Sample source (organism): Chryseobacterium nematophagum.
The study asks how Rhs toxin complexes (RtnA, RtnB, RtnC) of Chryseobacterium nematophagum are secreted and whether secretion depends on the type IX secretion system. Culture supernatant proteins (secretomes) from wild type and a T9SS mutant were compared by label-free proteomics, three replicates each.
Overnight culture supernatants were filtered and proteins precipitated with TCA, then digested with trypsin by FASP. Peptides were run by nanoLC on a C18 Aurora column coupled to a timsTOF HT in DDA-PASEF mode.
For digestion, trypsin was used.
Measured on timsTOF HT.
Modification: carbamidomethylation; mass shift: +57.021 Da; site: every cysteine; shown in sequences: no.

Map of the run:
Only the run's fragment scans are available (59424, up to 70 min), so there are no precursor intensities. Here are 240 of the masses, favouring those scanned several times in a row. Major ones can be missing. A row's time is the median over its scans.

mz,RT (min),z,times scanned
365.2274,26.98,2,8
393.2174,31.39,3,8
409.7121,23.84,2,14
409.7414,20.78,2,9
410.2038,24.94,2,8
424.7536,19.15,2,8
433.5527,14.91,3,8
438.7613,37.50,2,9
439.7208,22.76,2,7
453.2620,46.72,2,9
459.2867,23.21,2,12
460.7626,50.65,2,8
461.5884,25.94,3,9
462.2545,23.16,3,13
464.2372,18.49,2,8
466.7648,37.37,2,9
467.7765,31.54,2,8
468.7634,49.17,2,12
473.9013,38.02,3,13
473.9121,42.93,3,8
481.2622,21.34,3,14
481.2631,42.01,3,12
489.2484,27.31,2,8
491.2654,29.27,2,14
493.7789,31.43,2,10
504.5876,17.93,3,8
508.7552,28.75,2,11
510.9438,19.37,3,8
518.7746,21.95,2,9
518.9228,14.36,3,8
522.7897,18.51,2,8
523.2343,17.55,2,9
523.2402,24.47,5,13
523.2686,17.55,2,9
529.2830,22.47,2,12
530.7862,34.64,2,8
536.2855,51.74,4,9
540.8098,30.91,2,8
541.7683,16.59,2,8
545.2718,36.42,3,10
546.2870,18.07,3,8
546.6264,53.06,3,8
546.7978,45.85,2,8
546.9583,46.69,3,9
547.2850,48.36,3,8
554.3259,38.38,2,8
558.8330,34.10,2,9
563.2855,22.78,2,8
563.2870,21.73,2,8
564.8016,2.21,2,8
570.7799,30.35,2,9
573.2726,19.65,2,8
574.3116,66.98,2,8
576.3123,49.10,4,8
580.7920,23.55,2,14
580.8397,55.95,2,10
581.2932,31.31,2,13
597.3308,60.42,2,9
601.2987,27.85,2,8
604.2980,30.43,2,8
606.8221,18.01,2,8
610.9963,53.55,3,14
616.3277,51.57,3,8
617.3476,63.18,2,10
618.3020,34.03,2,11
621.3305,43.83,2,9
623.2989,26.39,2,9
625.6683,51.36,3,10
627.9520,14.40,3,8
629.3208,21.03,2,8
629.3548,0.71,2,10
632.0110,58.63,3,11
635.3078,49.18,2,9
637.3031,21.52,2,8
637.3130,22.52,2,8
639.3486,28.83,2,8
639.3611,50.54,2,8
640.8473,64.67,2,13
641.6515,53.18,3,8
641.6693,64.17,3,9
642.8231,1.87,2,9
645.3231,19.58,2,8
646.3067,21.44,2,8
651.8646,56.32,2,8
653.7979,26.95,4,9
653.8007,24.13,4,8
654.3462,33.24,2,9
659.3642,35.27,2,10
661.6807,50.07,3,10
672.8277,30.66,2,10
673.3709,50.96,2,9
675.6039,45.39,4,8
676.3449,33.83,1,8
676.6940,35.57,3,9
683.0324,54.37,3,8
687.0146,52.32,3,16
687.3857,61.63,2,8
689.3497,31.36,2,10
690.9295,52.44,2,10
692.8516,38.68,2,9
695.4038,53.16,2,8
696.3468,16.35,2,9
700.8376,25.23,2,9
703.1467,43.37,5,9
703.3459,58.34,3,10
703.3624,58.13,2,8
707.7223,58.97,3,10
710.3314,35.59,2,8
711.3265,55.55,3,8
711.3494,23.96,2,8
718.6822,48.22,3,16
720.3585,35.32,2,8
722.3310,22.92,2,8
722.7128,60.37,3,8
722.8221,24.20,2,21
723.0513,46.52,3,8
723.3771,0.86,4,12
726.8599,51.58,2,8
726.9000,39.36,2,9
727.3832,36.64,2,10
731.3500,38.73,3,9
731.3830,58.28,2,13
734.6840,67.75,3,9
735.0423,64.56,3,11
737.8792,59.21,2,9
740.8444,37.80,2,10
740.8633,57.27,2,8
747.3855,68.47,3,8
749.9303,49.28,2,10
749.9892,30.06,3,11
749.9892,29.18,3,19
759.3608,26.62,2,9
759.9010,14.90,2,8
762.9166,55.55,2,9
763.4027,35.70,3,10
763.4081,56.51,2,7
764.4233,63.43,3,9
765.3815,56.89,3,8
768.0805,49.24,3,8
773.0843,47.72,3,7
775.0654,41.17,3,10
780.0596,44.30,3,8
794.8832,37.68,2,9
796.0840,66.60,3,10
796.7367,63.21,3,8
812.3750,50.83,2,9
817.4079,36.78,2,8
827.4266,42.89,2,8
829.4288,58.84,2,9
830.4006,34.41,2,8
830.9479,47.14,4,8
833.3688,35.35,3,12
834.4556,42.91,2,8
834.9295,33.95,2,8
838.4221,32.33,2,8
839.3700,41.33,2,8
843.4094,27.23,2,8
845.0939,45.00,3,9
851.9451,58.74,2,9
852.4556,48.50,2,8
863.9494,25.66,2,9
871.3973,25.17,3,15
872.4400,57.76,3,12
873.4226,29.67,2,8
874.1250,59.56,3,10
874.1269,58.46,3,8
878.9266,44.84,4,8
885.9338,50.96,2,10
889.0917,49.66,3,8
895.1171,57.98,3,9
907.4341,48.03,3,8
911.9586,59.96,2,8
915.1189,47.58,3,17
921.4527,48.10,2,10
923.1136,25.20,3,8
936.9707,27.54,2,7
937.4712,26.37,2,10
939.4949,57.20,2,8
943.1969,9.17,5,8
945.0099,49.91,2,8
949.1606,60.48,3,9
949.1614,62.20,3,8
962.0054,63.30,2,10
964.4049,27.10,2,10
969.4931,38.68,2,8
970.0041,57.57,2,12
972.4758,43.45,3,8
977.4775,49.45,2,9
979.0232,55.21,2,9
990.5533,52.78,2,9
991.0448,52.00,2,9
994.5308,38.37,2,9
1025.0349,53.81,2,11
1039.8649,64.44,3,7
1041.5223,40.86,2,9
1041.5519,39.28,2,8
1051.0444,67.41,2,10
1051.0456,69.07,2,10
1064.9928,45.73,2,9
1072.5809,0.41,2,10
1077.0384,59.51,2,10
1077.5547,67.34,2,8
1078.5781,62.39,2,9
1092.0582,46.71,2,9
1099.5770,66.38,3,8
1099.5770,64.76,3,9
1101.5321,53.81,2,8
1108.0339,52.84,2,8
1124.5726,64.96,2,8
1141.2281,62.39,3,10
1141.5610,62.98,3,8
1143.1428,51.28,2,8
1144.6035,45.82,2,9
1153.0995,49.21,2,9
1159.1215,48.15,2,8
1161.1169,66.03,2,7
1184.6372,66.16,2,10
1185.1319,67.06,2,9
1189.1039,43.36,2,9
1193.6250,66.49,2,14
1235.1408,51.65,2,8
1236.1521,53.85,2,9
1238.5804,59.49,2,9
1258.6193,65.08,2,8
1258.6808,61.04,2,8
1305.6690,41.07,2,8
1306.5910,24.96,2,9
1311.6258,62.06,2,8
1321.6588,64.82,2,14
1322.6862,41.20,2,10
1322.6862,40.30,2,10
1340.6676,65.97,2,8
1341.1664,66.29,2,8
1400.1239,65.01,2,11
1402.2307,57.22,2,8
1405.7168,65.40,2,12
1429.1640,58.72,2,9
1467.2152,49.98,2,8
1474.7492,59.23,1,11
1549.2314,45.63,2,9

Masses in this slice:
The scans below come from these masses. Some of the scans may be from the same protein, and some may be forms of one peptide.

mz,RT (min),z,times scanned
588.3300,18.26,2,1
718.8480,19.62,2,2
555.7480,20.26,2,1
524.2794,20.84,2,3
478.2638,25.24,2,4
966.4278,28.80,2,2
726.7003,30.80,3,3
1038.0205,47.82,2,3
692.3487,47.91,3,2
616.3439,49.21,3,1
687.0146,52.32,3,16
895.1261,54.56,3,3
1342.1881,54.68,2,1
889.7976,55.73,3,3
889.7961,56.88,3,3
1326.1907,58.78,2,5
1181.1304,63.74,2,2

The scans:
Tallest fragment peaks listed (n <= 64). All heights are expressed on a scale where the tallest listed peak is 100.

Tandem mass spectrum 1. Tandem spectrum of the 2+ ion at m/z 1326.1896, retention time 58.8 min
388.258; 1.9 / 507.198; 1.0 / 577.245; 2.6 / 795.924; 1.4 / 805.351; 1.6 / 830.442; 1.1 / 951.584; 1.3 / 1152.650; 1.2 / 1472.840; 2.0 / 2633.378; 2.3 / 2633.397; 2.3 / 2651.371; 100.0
Possible peptides:
* MMSQVLDGAVFPGIQGGPLEHVIAGK	60%
* other	40%
Protein: Serine hydroxymethyltransferase (glyA, A0A3M7LB75), if the peptide is right
Labelled peaks: y4 388.258 | y15 1472.840 | b5 577.245 | b7 805.351 | parent 2651.371

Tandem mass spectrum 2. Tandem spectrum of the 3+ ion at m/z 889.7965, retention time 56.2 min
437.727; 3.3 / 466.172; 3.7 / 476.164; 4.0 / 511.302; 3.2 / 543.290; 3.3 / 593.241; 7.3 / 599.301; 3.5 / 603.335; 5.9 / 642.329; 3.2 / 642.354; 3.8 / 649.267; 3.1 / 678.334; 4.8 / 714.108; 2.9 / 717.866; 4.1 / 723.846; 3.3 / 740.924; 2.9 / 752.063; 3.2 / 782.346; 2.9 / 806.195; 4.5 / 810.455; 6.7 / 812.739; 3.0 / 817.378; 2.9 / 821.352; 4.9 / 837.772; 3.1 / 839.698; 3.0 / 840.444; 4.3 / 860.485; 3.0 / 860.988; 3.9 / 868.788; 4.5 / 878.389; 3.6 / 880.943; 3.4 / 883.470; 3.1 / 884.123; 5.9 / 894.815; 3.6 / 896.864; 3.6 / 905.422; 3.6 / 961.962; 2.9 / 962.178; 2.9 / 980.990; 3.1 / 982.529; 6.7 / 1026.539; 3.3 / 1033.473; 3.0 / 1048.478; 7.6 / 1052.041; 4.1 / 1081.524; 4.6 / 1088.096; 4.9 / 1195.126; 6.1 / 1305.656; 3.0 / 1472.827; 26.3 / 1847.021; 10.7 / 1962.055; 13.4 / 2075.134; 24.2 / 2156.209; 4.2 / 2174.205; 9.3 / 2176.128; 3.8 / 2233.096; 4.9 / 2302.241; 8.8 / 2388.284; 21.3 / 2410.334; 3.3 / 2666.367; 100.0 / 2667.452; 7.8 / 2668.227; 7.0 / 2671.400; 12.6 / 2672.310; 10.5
Possible peptides:
* M(ox)MSQVLDGAVFPGIQGGPLEHVIAGK	50%
* MM(ox)SQVLDGAVFPGIQGGPLEHVIAGK	35%
Protein: Serine hydroxymethyltransferase (glyA, A0A3M7LB75)
Labelled peaks (top candidate): y12++ 603.335 | y15 1472.827 | y16++ 810.455 | y19 1847.021 | y20 1962.055 | y21 2075.134 | y22 2174.205 | y23 2302.241 | y24++ 1195.126 | b5 593.241 | b7 821.352 | b8 878.389 | b10 1048.478 | y22-H2O 2156.209 | b4-H2O 476.164 | b6-CH4SO 642.329 | parent-NH3+++ 884.123

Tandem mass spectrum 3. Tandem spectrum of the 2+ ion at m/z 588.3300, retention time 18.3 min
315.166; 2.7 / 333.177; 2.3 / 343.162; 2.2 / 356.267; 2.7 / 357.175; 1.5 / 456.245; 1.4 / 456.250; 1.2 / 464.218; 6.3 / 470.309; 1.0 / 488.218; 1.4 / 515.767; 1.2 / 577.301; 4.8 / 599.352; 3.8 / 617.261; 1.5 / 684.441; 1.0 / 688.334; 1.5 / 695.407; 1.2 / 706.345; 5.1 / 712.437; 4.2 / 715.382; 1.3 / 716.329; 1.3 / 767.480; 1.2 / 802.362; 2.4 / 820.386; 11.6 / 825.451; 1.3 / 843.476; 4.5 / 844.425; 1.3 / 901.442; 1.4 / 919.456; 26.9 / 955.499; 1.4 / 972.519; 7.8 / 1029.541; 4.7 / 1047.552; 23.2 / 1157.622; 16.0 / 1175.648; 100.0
Possible peptides:
* KKVNELMEGK	99%
Protein: Serine hydroxymethyltransferase (glyA, A0A3M7LB75)
Labelled peaks: y3 333.177 | y4 464.218 | y5 577.301 | y6 706.345 | y7 820.386 | y8 919.456 | y9 1047.552 | b3 356.267 | b4 470.309 | b5 599.352 | b6 712.437 | b7 843.476 | b8 972.519 | b9 1029.541 | y3-H2O 315.166 | y6-H2O 688.334 | y8-H2O 901.442 | y9-NH3++ 515.767 | b6-NH3 695.407 | b8-NH3 955.499 | a6 684.441 | parent 1175.648 | VNE internal 343.162 | NEL internal 357.175 | VNEL internal 456.245 | NELM internal 488.218

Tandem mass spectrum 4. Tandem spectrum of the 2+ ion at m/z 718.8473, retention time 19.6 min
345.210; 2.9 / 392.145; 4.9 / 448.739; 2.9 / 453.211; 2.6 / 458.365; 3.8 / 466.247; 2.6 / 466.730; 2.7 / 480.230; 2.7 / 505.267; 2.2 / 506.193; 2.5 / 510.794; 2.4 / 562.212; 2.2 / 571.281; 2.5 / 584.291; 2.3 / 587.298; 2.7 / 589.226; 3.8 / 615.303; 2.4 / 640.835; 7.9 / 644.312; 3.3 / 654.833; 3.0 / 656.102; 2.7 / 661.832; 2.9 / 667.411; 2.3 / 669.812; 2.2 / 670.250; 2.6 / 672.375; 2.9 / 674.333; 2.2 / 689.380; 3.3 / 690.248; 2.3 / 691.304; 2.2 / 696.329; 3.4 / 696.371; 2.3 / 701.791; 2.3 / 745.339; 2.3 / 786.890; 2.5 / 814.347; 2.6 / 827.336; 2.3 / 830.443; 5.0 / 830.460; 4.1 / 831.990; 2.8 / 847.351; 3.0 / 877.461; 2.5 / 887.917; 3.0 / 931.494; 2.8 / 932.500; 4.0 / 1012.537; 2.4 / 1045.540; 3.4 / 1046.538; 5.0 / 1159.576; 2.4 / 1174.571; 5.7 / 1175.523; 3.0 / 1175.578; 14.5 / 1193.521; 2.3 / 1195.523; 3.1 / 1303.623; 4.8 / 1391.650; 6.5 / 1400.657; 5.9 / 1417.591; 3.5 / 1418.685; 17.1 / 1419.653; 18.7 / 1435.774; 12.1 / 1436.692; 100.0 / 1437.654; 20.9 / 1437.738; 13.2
Possible peptides:
* DFENTYGHKTPK	90%
Protein: Serine hydroxymethyltransferase (glyA, A0A3M7LB75)
Labelled peaks: y3 345.210 | y7 830.460 | y8 931.494 | y8++ 466.247 | y9 1045.540 | y10 1174.571 | b3 392.145 | b4 506.193 | b7 827.336 | b10 1193.521 | y11-H2O 1303.623 | b5-H2O 589.226 | b10-H2O 1175.523

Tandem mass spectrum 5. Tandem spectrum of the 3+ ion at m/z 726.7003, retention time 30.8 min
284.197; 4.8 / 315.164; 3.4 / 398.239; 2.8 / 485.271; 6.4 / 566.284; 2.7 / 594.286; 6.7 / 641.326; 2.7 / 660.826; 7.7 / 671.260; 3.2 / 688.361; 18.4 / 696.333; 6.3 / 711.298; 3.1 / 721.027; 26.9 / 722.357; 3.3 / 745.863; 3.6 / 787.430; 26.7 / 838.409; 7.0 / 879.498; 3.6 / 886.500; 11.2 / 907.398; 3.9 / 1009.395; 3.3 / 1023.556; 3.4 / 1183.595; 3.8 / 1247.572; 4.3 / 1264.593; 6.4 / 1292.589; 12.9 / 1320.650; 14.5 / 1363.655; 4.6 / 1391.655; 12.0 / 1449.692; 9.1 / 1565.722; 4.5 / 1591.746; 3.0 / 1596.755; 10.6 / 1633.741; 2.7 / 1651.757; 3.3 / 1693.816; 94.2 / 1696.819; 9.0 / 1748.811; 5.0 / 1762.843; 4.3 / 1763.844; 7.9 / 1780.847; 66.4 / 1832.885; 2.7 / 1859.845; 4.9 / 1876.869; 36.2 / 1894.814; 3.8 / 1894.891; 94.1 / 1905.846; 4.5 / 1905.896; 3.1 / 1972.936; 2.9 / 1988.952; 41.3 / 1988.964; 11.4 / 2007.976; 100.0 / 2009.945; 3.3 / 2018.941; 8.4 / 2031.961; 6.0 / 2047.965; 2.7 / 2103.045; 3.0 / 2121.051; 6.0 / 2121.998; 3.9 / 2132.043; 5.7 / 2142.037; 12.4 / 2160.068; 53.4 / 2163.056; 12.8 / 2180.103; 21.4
Possible peptides:
* GLLNSPFEHCHVVTTTTHK	99%
Protein: Serine hydroxymethyltransferase (glyA, A0A3M7LB75)
Labelled peaks: y6 688.361 | y7 787.430 | y8 886.500 | y9 1023.556 | y10 1183.595 | y11 1320.650 | y11++ 660.826 | y12 1449.692 | y13 1596.755 | y14 1693.816 | y15 1780.847 | y17 2007.976 | y18 2121.051 | b3 284.197 | b4 398.239 | b5 485.271 | b11 1292.589 | b12 1391.655 | b12++ 696.333 | b13++ 745.863 | b14 1591.746 | b17 1894.891 | b18 2031.961 | y15-H2O 1762.843 | y18-H2O 2103.045 | b15-NH3++ 838.409 | a11 1264.593 | a12 1363.655 | parent-NH3+++ 721.027 | LNS internal 315.164 | PFEHC internal 671.260 | y15-H2O M+1 1763.844

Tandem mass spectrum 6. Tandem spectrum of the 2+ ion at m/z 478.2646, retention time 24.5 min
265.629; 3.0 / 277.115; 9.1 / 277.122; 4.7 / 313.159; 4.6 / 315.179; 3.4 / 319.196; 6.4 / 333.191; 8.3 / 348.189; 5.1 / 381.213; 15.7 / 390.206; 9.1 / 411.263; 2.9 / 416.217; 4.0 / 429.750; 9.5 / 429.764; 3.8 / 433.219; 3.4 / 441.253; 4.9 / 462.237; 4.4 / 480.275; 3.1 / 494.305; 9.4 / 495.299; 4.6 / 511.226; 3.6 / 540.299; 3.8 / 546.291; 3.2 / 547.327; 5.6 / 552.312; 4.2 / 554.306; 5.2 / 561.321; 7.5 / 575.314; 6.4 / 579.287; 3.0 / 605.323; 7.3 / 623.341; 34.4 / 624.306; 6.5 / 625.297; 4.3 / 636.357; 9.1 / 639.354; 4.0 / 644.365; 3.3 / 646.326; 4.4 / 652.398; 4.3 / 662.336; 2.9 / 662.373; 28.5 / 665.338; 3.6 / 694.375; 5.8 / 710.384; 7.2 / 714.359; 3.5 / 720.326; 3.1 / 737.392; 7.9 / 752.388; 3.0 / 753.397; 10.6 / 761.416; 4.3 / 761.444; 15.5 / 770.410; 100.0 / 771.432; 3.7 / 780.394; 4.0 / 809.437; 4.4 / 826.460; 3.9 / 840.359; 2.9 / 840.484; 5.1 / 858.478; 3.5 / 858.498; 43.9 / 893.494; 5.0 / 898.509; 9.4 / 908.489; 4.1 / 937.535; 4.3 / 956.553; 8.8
Possible peptides:
* GKFEIYAK	98%
Protein: Serine hydroxymethyltransferase (glyA, A0A3M7LB75)
Labelled peaks: y3 381.213 | y4 494.305 | y5 623.341 | y6 770.410 | y7 898.509 | b3 333.191 | b4 462.237 | b5 575.314 | y5-H2O 605.323 | y6-H2O 752.388 | b3-H2O 315.179 | a5 547.327 | FEI internal 390.206

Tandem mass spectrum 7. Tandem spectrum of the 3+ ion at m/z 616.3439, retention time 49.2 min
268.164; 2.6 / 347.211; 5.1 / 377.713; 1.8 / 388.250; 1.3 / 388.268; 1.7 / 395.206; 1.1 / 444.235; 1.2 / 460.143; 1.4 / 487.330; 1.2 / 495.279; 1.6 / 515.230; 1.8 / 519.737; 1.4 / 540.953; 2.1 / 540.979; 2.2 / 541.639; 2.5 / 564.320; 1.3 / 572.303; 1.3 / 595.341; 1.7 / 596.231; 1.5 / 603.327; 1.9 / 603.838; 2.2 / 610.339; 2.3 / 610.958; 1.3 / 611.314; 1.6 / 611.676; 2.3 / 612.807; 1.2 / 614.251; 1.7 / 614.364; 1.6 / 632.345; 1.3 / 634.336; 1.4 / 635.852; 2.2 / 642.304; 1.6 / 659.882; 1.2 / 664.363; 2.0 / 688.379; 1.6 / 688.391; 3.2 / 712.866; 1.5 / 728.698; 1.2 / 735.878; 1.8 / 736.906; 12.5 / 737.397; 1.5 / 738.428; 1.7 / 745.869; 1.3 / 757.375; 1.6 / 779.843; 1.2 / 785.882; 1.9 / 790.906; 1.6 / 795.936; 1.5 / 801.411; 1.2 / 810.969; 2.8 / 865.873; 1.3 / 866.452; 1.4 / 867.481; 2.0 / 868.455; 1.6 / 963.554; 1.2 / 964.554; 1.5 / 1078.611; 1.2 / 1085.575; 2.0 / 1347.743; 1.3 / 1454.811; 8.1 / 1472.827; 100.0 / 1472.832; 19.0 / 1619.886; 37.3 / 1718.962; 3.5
Possible peptides:
* GAVFPGIQGGPLEHVIAGK	99%
Protein: Serine hydroxymethyltransferase (glyA, A0A3M7LB75)
Labelled peaks: y4 388.250 | y5 487.330 | y9 963.554 | y12++ 603.327 | y13++ 659.882 | y14++ 688.391 | y15 1472.827 | y15++ 736.906 | y16 1619.886 | y17 1718.962 | y15-H2O 1454.811 | b10-H2O 866.452 | parent-H2O+++ 610.339 | PGI internal 268.164

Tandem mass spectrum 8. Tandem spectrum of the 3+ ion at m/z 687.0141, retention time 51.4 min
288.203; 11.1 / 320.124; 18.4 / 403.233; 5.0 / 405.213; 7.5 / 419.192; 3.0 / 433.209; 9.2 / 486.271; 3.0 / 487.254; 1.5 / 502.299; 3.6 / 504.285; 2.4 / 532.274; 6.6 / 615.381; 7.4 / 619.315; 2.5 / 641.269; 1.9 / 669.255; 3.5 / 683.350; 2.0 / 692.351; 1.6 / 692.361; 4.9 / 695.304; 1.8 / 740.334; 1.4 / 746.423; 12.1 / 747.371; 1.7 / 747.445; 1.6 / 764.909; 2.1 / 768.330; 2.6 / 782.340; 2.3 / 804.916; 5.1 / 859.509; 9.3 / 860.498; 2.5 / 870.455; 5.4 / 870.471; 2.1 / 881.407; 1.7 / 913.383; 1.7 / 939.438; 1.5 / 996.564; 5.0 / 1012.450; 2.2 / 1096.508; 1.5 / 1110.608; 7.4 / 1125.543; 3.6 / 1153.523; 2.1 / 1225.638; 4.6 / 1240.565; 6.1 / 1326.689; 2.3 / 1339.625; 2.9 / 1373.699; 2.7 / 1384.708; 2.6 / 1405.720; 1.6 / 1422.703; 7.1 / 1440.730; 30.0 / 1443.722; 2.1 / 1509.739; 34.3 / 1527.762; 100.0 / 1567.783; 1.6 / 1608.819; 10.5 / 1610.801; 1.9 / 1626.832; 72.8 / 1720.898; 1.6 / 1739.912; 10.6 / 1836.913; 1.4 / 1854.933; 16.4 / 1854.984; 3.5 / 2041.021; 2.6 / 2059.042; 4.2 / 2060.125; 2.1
Possible peptides:
* GFDIVSGGTDNHLMLVDLR	99%
Protein: Serine hydroxymethyltransferase (glyA, A0A3M7LB75)
Labelled peaks: y2 288.203 | y3 403.233 | y4 502.299 | y5 615.381 | y6 746.423 | y7 859.509 | y8 996.564 | y9 1110.608 | y10 1225.638 | y11 1326.689 | y12++ 692.361 | y13 1440.730 | y14 1527.762 | y15 1626.832 | y16 1739.912 | y16++ 870.455 | y17 1854.933 | b3 320.124 | b4 433.209 | b5 532.274 | b6 619.315 | y12-H2O++ 683.350 | y13-H2O 1422.703 | y14-H2O 1509.739 | y15-H2O 1608.819 | y15-H2O++ 804.916 | y17-H2O 1836.913 | a4 405.213 | a5 504.285 | parent 2059.042

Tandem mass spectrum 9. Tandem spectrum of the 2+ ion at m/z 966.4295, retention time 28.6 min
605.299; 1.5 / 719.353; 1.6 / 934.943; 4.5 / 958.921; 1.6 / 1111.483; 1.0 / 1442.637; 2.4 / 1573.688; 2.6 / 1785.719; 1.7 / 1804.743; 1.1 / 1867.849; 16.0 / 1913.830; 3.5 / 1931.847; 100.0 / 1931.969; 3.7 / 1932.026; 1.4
Possible peptides:
* GGMIMM(ox)GKDFENTYGHK	85%
* other	15%
Protein: Serine hydroxymethyltransferase (glyA, A0A3M7LB75)
Labelled peaks: y5 605.299 | y6 719.353 | y12 1442.637 | y13 1573.688 | b16 1785.719 | parent 1931.847

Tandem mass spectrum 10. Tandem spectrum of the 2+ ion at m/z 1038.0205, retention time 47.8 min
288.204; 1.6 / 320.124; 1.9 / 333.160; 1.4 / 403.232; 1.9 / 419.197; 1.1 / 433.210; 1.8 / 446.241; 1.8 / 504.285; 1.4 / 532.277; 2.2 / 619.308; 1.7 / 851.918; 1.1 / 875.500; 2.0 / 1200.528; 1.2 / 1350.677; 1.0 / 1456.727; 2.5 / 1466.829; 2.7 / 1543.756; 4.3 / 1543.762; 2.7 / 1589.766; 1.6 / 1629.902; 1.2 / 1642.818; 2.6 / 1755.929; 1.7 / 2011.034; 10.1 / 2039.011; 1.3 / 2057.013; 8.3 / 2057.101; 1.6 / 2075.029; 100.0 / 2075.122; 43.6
Against scan 8, the neutral mass is about 16.01 Da heavier. Shared peaks include that scan's b3, b4, b5, b6, y2 and y3. Moved by the same mass: scan 8's y7 to 875.500, y13 to 1456.727, y14 to 1543.756, y15 to 1642.818, y16 to 1755.929.
Possible peptides:
* GFDIVSGGTDNHLM(ox)LVDLR	90%
Protein: Serine hydroxymethyltransferase (glyA, A0A3M7LB75)
Labelled peaks: y2 288.204 | y3 403.232 | y7 875.500 | y13 1456.727 | y14 1543.756 | y15 1642.818 | y16 1755.929 | b3 320.124 | b4 433.210 | b5 532.277 | b6 619.308 | b12 1200.528 | a5 504.285 | parent 2075.029

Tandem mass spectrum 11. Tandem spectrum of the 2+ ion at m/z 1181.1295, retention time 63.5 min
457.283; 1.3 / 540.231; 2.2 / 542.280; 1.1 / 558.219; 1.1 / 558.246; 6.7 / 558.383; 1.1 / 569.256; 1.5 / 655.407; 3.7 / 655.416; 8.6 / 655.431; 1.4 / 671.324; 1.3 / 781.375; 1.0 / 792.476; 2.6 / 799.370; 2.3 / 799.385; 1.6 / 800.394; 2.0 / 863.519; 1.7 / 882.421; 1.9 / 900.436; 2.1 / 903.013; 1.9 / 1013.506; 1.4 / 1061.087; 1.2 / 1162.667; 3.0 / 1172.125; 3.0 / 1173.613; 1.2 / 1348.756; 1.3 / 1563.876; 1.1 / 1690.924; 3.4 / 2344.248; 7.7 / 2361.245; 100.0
Possible peptides:
* EIADEIGATLWADIAHPAGLVAK	90%
Protein: Serine hydroxymethyltransferase (glyA, A0A3M7LB75)
Labelled peaks: y7 655.416 | y8 792.476 | y9 863.519 | y12 1162.667 | y13 1348.756 | y17 1690.924 | b5 558.246 | b6 671.324 | b8 799.385 | b9 900.436 | b10 1013.506 | b5-H2O 540.231 | b8-H2O 781.375 | b9-H2O 882.421 | parent-H2O++ 1172.125 | parent 2361.245

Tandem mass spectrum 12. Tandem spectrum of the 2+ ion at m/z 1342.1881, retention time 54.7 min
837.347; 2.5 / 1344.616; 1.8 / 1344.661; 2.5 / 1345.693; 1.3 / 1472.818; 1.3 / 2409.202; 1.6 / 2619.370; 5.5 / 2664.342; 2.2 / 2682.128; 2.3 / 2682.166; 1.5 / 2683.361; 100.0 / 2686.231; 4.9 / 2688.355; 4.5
Possible peptides:
* M(ox)M(ox)SQVLDGAVFPGIQGGPLEHVIAGK	60%
* other	40%
Protein: Serine hydroxymethyltransferase (glyA, A0A3M7LB75), if the peptide is right
Labelled peaks: y15 1472.818 | b7 837.347 | b23 2409.202 | parent 2683.361

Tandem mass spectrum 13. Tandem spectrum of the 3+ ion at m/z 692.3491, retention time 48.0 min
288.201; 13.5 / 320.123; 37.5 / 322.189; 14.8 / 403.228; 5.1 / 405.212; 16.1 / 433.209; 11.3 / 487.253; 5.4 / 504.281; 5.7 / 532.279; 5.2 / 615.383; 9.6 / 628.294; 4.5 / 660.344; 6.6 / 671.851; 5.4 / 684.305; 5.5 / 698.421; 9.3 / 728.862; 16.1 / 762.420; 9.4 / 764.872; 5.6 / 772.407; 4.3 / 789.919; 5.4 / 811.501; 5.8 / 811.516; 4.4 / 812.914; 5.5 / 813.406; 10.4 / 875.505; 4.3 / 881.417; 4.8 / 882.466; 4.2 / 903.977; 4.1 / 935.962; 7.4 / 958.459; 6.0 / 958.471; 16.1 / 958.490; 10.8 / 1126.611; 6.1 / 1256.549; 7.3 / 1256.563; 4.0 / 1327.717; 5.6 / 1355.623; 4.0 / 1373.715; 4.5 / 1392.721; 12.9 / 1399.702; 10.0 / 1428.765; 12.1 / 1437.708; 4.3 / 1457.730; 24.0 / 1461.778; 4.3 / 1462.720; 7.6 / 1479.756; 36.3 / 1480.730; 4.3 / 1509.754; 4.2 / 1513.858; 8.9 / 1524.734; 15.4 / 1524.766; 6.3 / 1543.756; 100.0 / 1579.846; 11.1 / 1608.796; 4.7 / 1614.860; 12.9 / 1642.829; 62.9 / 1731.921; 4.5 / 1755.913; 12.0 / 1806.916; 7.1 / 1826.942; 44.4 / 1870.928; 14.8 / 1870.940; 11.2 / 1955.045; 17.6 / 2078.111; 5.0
Same neutral mass as scan 10, in a different charge state and at about the same time. Recurring here: scan 10's b4, b5, y2, y3, y7, y14, y15 and y16.
Possible peptides:
* GFDIVSGGTDNHLM(ox)LVDLR	99%
Protein: Serine hydroxymethyltransferase (glyA, A0A3M7LB75)
Labelled peaks: y2 288.201 | y3 403.228 | y5 615.383 | y6 762.420 | y7 875.505 | y9 1126.611 | y11++ 671.851 | y12 1399.702 | y13++ 728.862 | y14 1543.756 | y15 1642.829 | y16 1755.913 | y17 1870.928 | y17++ 935.962 | b3 320.123 | b4 433.209 | b5 532.279 | y6-CH4SO 698.421 | y7-CH4SO 811.501 | y13-CH4SO 1392.721 | y14-CH4SO 1479.756 | y15-H2O++ 812.914 | y15-NH3++ 813.406 | y17-CH4SO++ 903.977 | b16-CH4SO 1608.796 | a4 405.212 | a5 504.281

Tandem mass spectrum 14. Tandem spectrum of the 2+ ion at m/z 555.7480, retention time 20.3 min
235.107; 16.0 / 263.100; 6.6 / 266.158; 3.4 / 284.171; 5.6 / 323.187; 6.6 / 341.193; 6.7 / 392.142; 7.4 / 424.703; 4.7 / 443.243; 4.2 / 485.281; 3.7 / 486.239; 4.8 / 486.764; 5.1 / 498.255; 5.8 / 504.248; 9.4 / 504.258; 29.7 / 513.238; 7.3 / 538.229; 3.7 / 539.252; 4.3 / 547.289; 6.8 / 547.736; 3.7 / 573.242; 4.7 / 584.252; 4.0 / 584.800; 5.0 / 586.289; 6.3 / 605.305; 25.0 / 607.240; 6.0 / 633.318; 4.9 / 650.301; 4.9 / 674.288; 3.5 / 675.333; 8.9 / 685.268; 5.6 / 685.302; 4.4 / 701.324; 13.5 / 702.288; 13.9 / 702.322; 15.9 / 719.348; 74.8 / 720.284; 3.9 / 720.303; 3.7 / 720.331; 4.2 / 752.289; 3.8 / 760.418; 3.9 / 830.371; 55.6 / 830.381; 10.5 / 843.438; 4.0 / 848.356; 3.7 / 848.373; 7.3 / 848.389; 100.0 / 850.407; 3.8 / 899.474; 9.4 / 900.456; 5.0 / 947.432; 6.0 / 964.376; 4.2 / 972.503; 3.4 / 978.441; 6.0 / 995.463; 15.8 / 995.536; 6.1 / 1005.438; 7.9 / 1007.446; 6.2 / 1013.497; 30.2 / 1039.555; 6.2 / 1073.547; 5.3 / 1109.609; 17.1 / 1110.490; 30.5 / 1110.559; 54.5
Compared with scan 4, this peptide measures about 326.20 Da lighter. The peaks in common include that scan's b3. Moved by the same mass: scan 4's y7 to 504.258 (y4 here), y8 to 605.305 (y5 here), y9 to 719.348 (y6 here), y10 to 848.389 (y7 here).
Possible peptides:
* DFENTYGHK	99%
Protein: Serine hydroxymethyltransferase (glyA, A0A3M7LB75)
Labelled peaks: y2 284.171 | y3 341.193 | y4 504.258 | y5 605.305 | y6 719.348 | y7 848.389 | y7++ 424.703 | y8 995.463 | b2 263.100 | b3 392.142 | b5 607.240 | b8 964.376 | y6-H2O 701.324 | y6-NH3 702.322 | y7-H2O 830.381 | y8-NH3 978.441 | b6-H2O 752.289 | a2 235.107 | parent 1110.490

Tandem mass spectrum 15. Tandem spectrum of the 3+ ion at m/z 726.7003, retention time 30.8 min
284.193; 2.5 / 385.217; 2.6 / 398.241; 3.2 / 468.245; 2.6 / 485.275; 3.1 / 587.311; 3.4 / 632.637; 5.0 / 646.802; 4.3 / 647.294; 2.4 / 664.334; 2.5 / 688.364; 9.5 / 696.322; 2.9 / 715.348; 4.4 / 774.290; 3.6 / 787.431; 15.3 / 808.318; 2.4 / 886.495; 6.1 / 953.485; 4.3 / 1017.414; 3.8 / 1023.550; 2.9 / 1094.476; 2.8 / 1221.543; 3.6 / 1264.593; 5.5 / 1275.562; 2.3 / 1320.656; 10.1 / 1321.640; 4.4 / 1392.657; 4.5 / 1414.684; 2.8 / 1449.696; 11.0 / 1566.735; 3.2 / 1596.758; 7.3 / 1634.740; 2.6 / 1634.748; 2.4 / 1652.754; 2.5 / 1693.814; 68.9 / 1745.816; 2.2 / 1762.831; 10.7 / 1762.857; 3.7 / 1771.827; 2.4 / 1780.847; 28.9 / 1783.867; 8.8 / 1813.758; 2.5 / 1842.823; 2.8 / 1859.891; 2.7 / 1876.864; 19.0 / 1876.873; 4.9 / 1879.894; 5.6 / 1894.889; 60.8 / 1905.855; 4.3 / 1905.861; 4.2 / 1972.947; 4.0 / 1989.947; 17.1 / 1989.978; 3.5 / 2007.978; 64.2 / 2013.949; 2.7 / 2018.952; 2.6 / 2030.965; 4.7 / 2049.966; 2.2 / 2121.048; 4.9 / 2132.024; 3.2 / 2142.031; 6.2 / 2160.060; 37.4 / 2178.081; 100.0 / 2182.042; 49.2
The same precursor as scan 5 and at about the same time. Shared peaks include scan 5's y9, y11, y12, y13, y14, y15, y17 and y18.
Possible peptides:
* GLLNSPFEHCHVVTTTTHK	99%
Protein: Serine hydroxymethyltransferase (glyA, A0A3M7LB75)
Labelled peaks: y3 385.217 | y5 587.311 | y6 688.364 | y7 787.431 | y8 886.495 | y9 1023.550 | y11 1320.656 | y12 1449.696 | y13 1596.758 | y14 1693.814 | y15 1780.847 | y17 2007.978 | y18 2121.048 | b3 284.193 | b4 398.241 | b5 485.275 | b11++ 646.802 | b12++ 696.322 | b17 1894.889 | y15-H2O 1762.831 | y17-H2O 1989.947 | b5-NH3 468.245 | b11-NH3 1275.562 | b17-H2O 1876.873 | b18-H2O 2013.949 | parent 2178.081 | PFEHCH internal 808.318

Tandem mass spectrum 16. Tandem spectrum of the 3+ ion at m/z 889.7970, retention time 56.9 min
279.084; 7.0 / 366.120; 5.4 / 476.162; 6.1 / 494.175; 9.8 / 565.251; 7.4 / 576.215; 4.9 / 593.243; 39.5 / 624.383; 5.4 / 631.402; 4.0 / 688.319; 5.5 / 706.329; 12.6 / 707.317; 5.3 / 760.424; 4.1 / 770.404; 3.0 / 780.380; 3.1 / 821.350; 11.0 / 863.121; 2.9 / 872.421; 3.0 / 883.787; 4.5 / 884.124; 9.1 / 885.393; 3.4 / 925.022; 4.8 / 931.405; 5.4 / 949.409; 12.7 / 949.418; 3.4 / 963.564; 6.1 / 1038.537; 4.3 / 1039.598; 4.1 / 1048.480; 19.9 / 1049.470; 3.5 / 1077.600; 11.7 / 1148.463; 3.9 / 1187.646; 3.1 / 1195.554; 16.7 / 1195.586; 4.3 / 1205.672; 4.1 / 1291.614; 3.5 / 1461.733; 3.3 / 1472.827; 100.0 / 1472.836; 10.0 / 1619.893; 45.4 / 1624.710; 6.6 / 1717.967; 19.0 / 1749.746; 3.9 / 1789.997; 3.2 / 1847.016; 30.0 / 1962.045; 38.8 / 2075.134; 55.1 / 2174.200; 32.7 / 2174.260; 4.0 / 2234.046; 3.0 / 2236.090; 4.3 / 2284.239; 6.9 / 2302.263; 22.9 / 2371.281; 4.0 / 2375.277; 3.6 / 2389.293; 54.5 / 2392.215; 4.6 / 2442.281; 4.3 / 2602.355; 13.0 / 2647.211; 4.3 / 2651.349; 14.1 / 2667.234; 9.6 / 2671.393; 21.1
Relative to scan 7, the neutral mass is about 820.36 Da heavier. Recurring here: that scan's y9, y15 and y16.
Possible peptides:
* M(ox)MSQVLDGAVFPGIQGGPLEHVIAGK	75%
* MM(ox)SQVLDGAVFPGIQGGPLEHVIAGK	25%
Protein: Serine hydroxymethyltransferase (glyA, A0A3M7LB75)
Labelled peaks (top candidate): y6 624.383 | y9 963.564 | y11 1077.600 | y12 1205.672 | y15 1472.827 | y16 1619.893 | y18 1789.997 | y19 1847.016 | y20 1962.045 | y21 2075.134 | y22 2174.200 | y23 2302.263 | y24 2389.293 | b2 279.084 | b3 366.120 | b4 494.175 | b5 593.243 | b6 706.329 | b7 821.350 | b9 949.409 | b10 1048.480 | b11 1195.554 | y12-H2O 1187.646 | y23-H2O 2284.239 | y24-H2O 2371.281 | b4-H2O 476.162 | b5-NH3 576.215 | b6-H2O 688.319 | b9-H2O 931.405 | a5 565.251 | parent-H2O+++ 883.787 | parent-NH3+++ 884.124

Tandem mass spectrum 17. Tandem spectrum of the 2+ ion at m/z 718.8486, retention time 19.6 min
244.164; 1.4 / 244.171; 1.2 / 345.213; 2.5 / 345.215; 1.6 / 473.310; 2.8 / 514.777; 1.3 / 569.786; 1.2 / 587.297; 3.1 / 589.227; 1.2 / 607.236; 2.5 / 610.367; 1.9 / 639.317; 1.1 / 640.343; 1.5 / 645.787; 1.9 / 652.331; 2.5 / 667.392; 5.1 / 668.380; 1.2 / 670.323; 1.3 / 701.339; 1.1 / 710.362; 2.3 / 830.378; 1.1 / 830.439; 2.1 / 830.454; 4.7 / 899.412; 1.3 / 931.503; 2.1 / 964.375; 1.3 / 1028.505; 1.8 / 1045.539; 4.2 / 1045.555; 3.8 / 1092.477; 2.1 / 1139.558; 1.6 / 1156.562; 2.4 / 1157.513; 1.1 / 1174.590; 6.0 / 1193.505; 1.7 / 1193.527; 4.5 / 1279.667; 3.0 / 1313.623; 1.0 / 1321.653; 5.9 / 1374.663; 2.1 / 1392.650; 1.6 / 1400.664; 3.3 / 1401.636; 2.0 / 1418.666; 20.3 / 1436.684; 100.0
Same precursor as scan 4 and at about the same time. Shared peaks include scan 4's b10, y3, y7, y8, y9 and y10.
Possible peptides:
* DFENTYGHKTPK	99%
Protein: Serine hydroxymethyltransferase (glyA, A0A3M7LB75)
Labelled peaks: y2 244.164 | y3 345.213 | y4 473.310 | y5 610.367 | y6 667.392 | y7 830.454 | y8 931.503 | y9 1045.539 | y10 1174.590 | y11 1321.653 | b5 607.236 | b8 964.375 | b9 1092.477 | b10 1193.527 | b11++ 645.787 | y9-NH3 1028.505 | y10-H2O 1156.562 | y11-H2O++ 652.331 | b5-H2O 589.227 | parent 1436.684

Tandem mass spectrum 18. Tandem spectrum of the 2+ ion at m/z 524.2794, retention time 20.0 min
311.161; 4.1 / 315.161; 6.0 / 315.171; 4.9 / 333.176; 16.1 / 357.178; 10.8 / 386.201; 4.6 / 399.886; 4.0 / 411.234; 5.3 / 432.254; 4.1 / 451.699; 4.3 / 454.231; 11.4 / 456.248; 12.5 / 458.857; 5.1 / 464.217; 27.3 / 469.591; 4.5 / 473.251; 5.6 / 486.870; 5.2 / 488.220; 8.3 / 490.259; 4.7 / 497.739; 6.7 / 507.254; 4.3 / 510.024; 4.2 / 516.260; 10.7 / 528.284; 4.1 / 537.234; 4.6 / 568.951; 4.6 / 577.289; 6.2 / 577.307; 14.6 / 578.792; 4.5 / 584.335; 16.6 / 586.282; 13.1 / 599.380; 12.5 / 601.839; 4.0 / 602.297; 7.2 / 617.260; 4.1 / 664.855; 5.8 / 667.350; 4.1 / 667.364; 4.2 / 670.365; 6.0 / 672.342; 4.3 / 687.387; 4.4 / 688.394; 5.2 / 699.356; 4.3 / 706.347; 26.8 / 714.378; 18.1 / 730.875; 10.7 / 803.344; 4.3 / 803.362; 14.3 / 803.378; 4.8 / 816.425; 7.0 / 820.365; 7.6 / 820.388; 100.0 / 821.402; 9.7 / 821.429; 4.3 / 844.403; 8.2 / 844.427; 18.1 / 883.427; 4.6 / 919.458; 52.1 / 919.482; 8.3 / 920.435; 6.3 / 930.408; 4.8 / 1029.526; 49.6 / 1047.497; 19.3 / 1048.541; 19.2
Relative to scan 3, this peptide measures about 128.10 Da lighter. Shared peaks include that scan's y3, y4, y5, y6, y7 and y8. Moved by the same mass: that scan's b6 to 584.335 (b5 here), b8 to 844.427 (b7 here).
Possible peptides:
* KVNELMEGK	99%
Protein: Serine hydroxymethyltransferase (glyA, A0A3M7LB75)
Labelled peaks: y3 333.176 | y4 464.217 | y5 577.307 | y6 706.347 | y7 820.388 | y8 919.458 | b5 584.335 | b7 844.427 | y3-H2O 315.171 | y7-NH3 803.362 | b4-NH3 454.231 | b8-H2O 883.427 | a7 816.425 | NEL internal 357.178 | VNEL internal 456.248 | NELM internal 488.220

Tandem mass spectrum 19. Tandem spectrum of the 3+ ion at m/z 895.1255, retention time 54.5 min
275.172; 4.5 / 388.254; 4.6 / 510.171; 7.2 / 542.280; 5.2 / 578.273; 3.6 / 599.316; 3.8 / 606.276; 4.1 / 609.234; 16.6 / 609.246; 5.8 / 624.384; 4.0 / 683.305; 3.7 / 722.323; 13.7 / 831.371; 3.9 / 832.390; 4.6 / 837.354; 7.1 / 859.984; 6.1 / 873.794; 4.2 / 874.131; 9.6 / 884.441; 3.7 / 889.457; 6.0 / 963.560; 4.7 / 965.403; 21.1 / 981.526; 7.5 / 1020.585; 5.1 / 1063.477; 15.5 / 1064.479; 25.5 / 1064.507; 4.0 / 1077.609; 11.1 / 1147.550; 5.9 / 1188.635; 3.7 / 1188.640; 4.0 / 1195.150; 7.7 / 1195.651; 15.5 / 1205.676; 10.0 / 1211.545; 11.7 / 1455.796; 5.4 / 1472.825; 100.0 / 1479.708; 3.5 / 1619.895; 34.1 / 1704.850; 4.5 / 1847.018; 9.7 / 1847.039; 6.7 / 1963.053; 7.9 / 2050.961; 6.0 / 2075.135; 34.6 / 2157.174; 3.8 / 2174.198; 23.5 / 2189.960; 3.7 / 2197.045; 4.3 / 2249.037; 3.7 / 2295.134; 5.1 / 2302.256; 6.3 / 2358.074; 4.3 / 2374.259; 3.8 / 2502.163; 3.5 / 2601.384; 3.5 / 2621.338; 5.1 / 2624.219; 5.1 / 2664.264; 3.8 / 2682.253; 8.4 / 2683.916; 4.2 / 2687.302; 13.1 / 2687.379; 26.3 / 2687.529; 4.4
Relative to scan 7, this peptide measures about 836.34 Da heavier. The peaks in common include scan 7's y4, y9, y15 and y16.
Possible peptides:
* M(ox)M(ox)SQVLDGAVFPGIQGGPLEHVIAGK	99%
Protein: Serine hydroxymethyltransferase (glyA, A0A3M7LB75)
Labelled peaks: y3 275.172 | y4 388.254 | y6 624.384 | y9 963.560 | y10 1020.585 | y11 1077.609 | y12 1205.676 | y15 1472.825 | y16 1619.895 | y17++ 859.984 | y19 1847.018 | y20++ 981.526 | y21 2075.135 | y22 2174.198 | y23 2302.256 | y24++ 1195.150 | b4 510.171 | b5 609.234 | b6 722.323 | b7 837.354 | b9 965.403 | b10 1064.479 | b11 1211.545 | b21 2197.045 | y12-NH3 1188.640 | y15-NH3 1455.796 | y22-NH3 2157.174 | b11-CH4SO 1147.550 | parent-CH4SO+++ 873.794 | parent-NH3+++ 889.457 | parent-CH4SO+++ M+1 874.131 | y24++ M+1 1195.651

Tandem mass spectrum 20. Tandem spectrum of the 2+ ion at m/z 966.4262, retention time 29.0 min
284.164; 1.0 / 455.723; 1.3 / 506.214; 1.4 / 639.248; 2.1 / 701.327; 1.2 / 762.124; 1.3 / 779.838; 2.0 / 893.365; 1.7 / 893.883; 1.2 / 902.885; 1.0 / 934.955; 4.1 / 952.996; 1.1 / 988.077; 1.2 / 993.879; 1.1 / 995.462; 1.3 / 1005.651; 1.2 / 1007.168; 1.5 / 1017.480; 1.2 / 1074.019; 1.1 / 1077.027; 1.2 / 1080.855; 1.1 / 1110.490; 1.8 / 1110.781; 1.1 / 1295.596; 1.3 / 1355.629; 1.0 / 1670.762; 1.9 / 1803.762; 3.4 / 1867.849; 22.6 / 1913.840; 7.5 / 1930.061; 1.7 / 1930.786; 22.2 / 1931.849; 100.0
Possible peptides:
* GGM(ox)IMMGKDFENTYGHK	70%
* GGMIM(ox)MGKDFENTYGHK	15%
Protein: Serine hydroxymethyltransferase (glyA, A0A3M7LB75)
Labelled peaks (top candidate): y8 995.462 | y9 1110.490 | y11 1295.596 | y14 1670.762 | b5 506.214 | b16++ 893.365 | y6-H2O 701.327 | parent 1931.849

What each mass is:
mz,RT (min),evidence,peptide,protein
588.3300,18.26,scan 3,KKVNELMEGK,glyA
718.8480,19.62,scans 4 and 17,DFENTYGHKTPK,glyA
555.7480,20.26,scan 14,DFENTYGHK,glyA
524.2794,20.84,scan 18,KVNELMEGK,glyA
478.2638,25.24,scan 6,GKFEIYAK,glyA
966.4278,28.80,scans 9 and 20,GGMIMM(ox)GKDFENTYGHK,glyA
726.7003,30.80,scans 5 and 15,GLLNSPFEHCHVVTTTTHK,glyA
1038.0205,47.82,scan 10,GFDIVSGGTDNHLM(ox)LVDLR,glyA
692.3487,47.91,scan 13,GFDIVSGGTDNHLM(ox)LVDLR,glyA
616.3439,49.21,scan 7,GAVFPGIQGGPLEHVIAGK,glyA
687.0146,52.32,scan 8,GFDIVSGGTDNHLMLVDLR,glyA
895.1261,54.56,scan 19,M(ox)M(ox)SQVLDGAVFPGIQGGPLEHVIAGK,glyA
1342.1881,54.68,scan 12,M(ox)M(ox)SQVLDGAVFPGIQGGPLEHVIAGK (uncertain),"glyA, if the peptide is right"
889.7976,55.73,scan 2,M(ox)MSQVLDGAVFPGIQGGPLEHVIAGK (site uncertain),glyA
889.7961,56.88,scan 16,M(ox)MSQVLDGAVFPGIQGGPLEHVIAGK (site uncertain),glyA
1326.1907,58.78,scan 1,MMSQVLDGAVFPGIQGGPLEHVIAGK (uncertain),"glyA, if the peptide is right"
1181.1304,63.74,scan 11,EIADEIGATLWADIAHPAGLVAK,glyA

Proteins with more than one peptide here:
- Scans 2, 3, 4, 5, 6, 7, 8, 9, 10, 11, 13, 14, 15, 16, 17, 18, 19 and 20: 11 peptides of Serine hydroxymethyltransferase (glyA, A0A3M7LB75). These scans cover residues 178-219, 226-245, 250-275, 285-292, 309-327 and 407-416 of its 421 residues. Scans 1 and 12 may belong here too.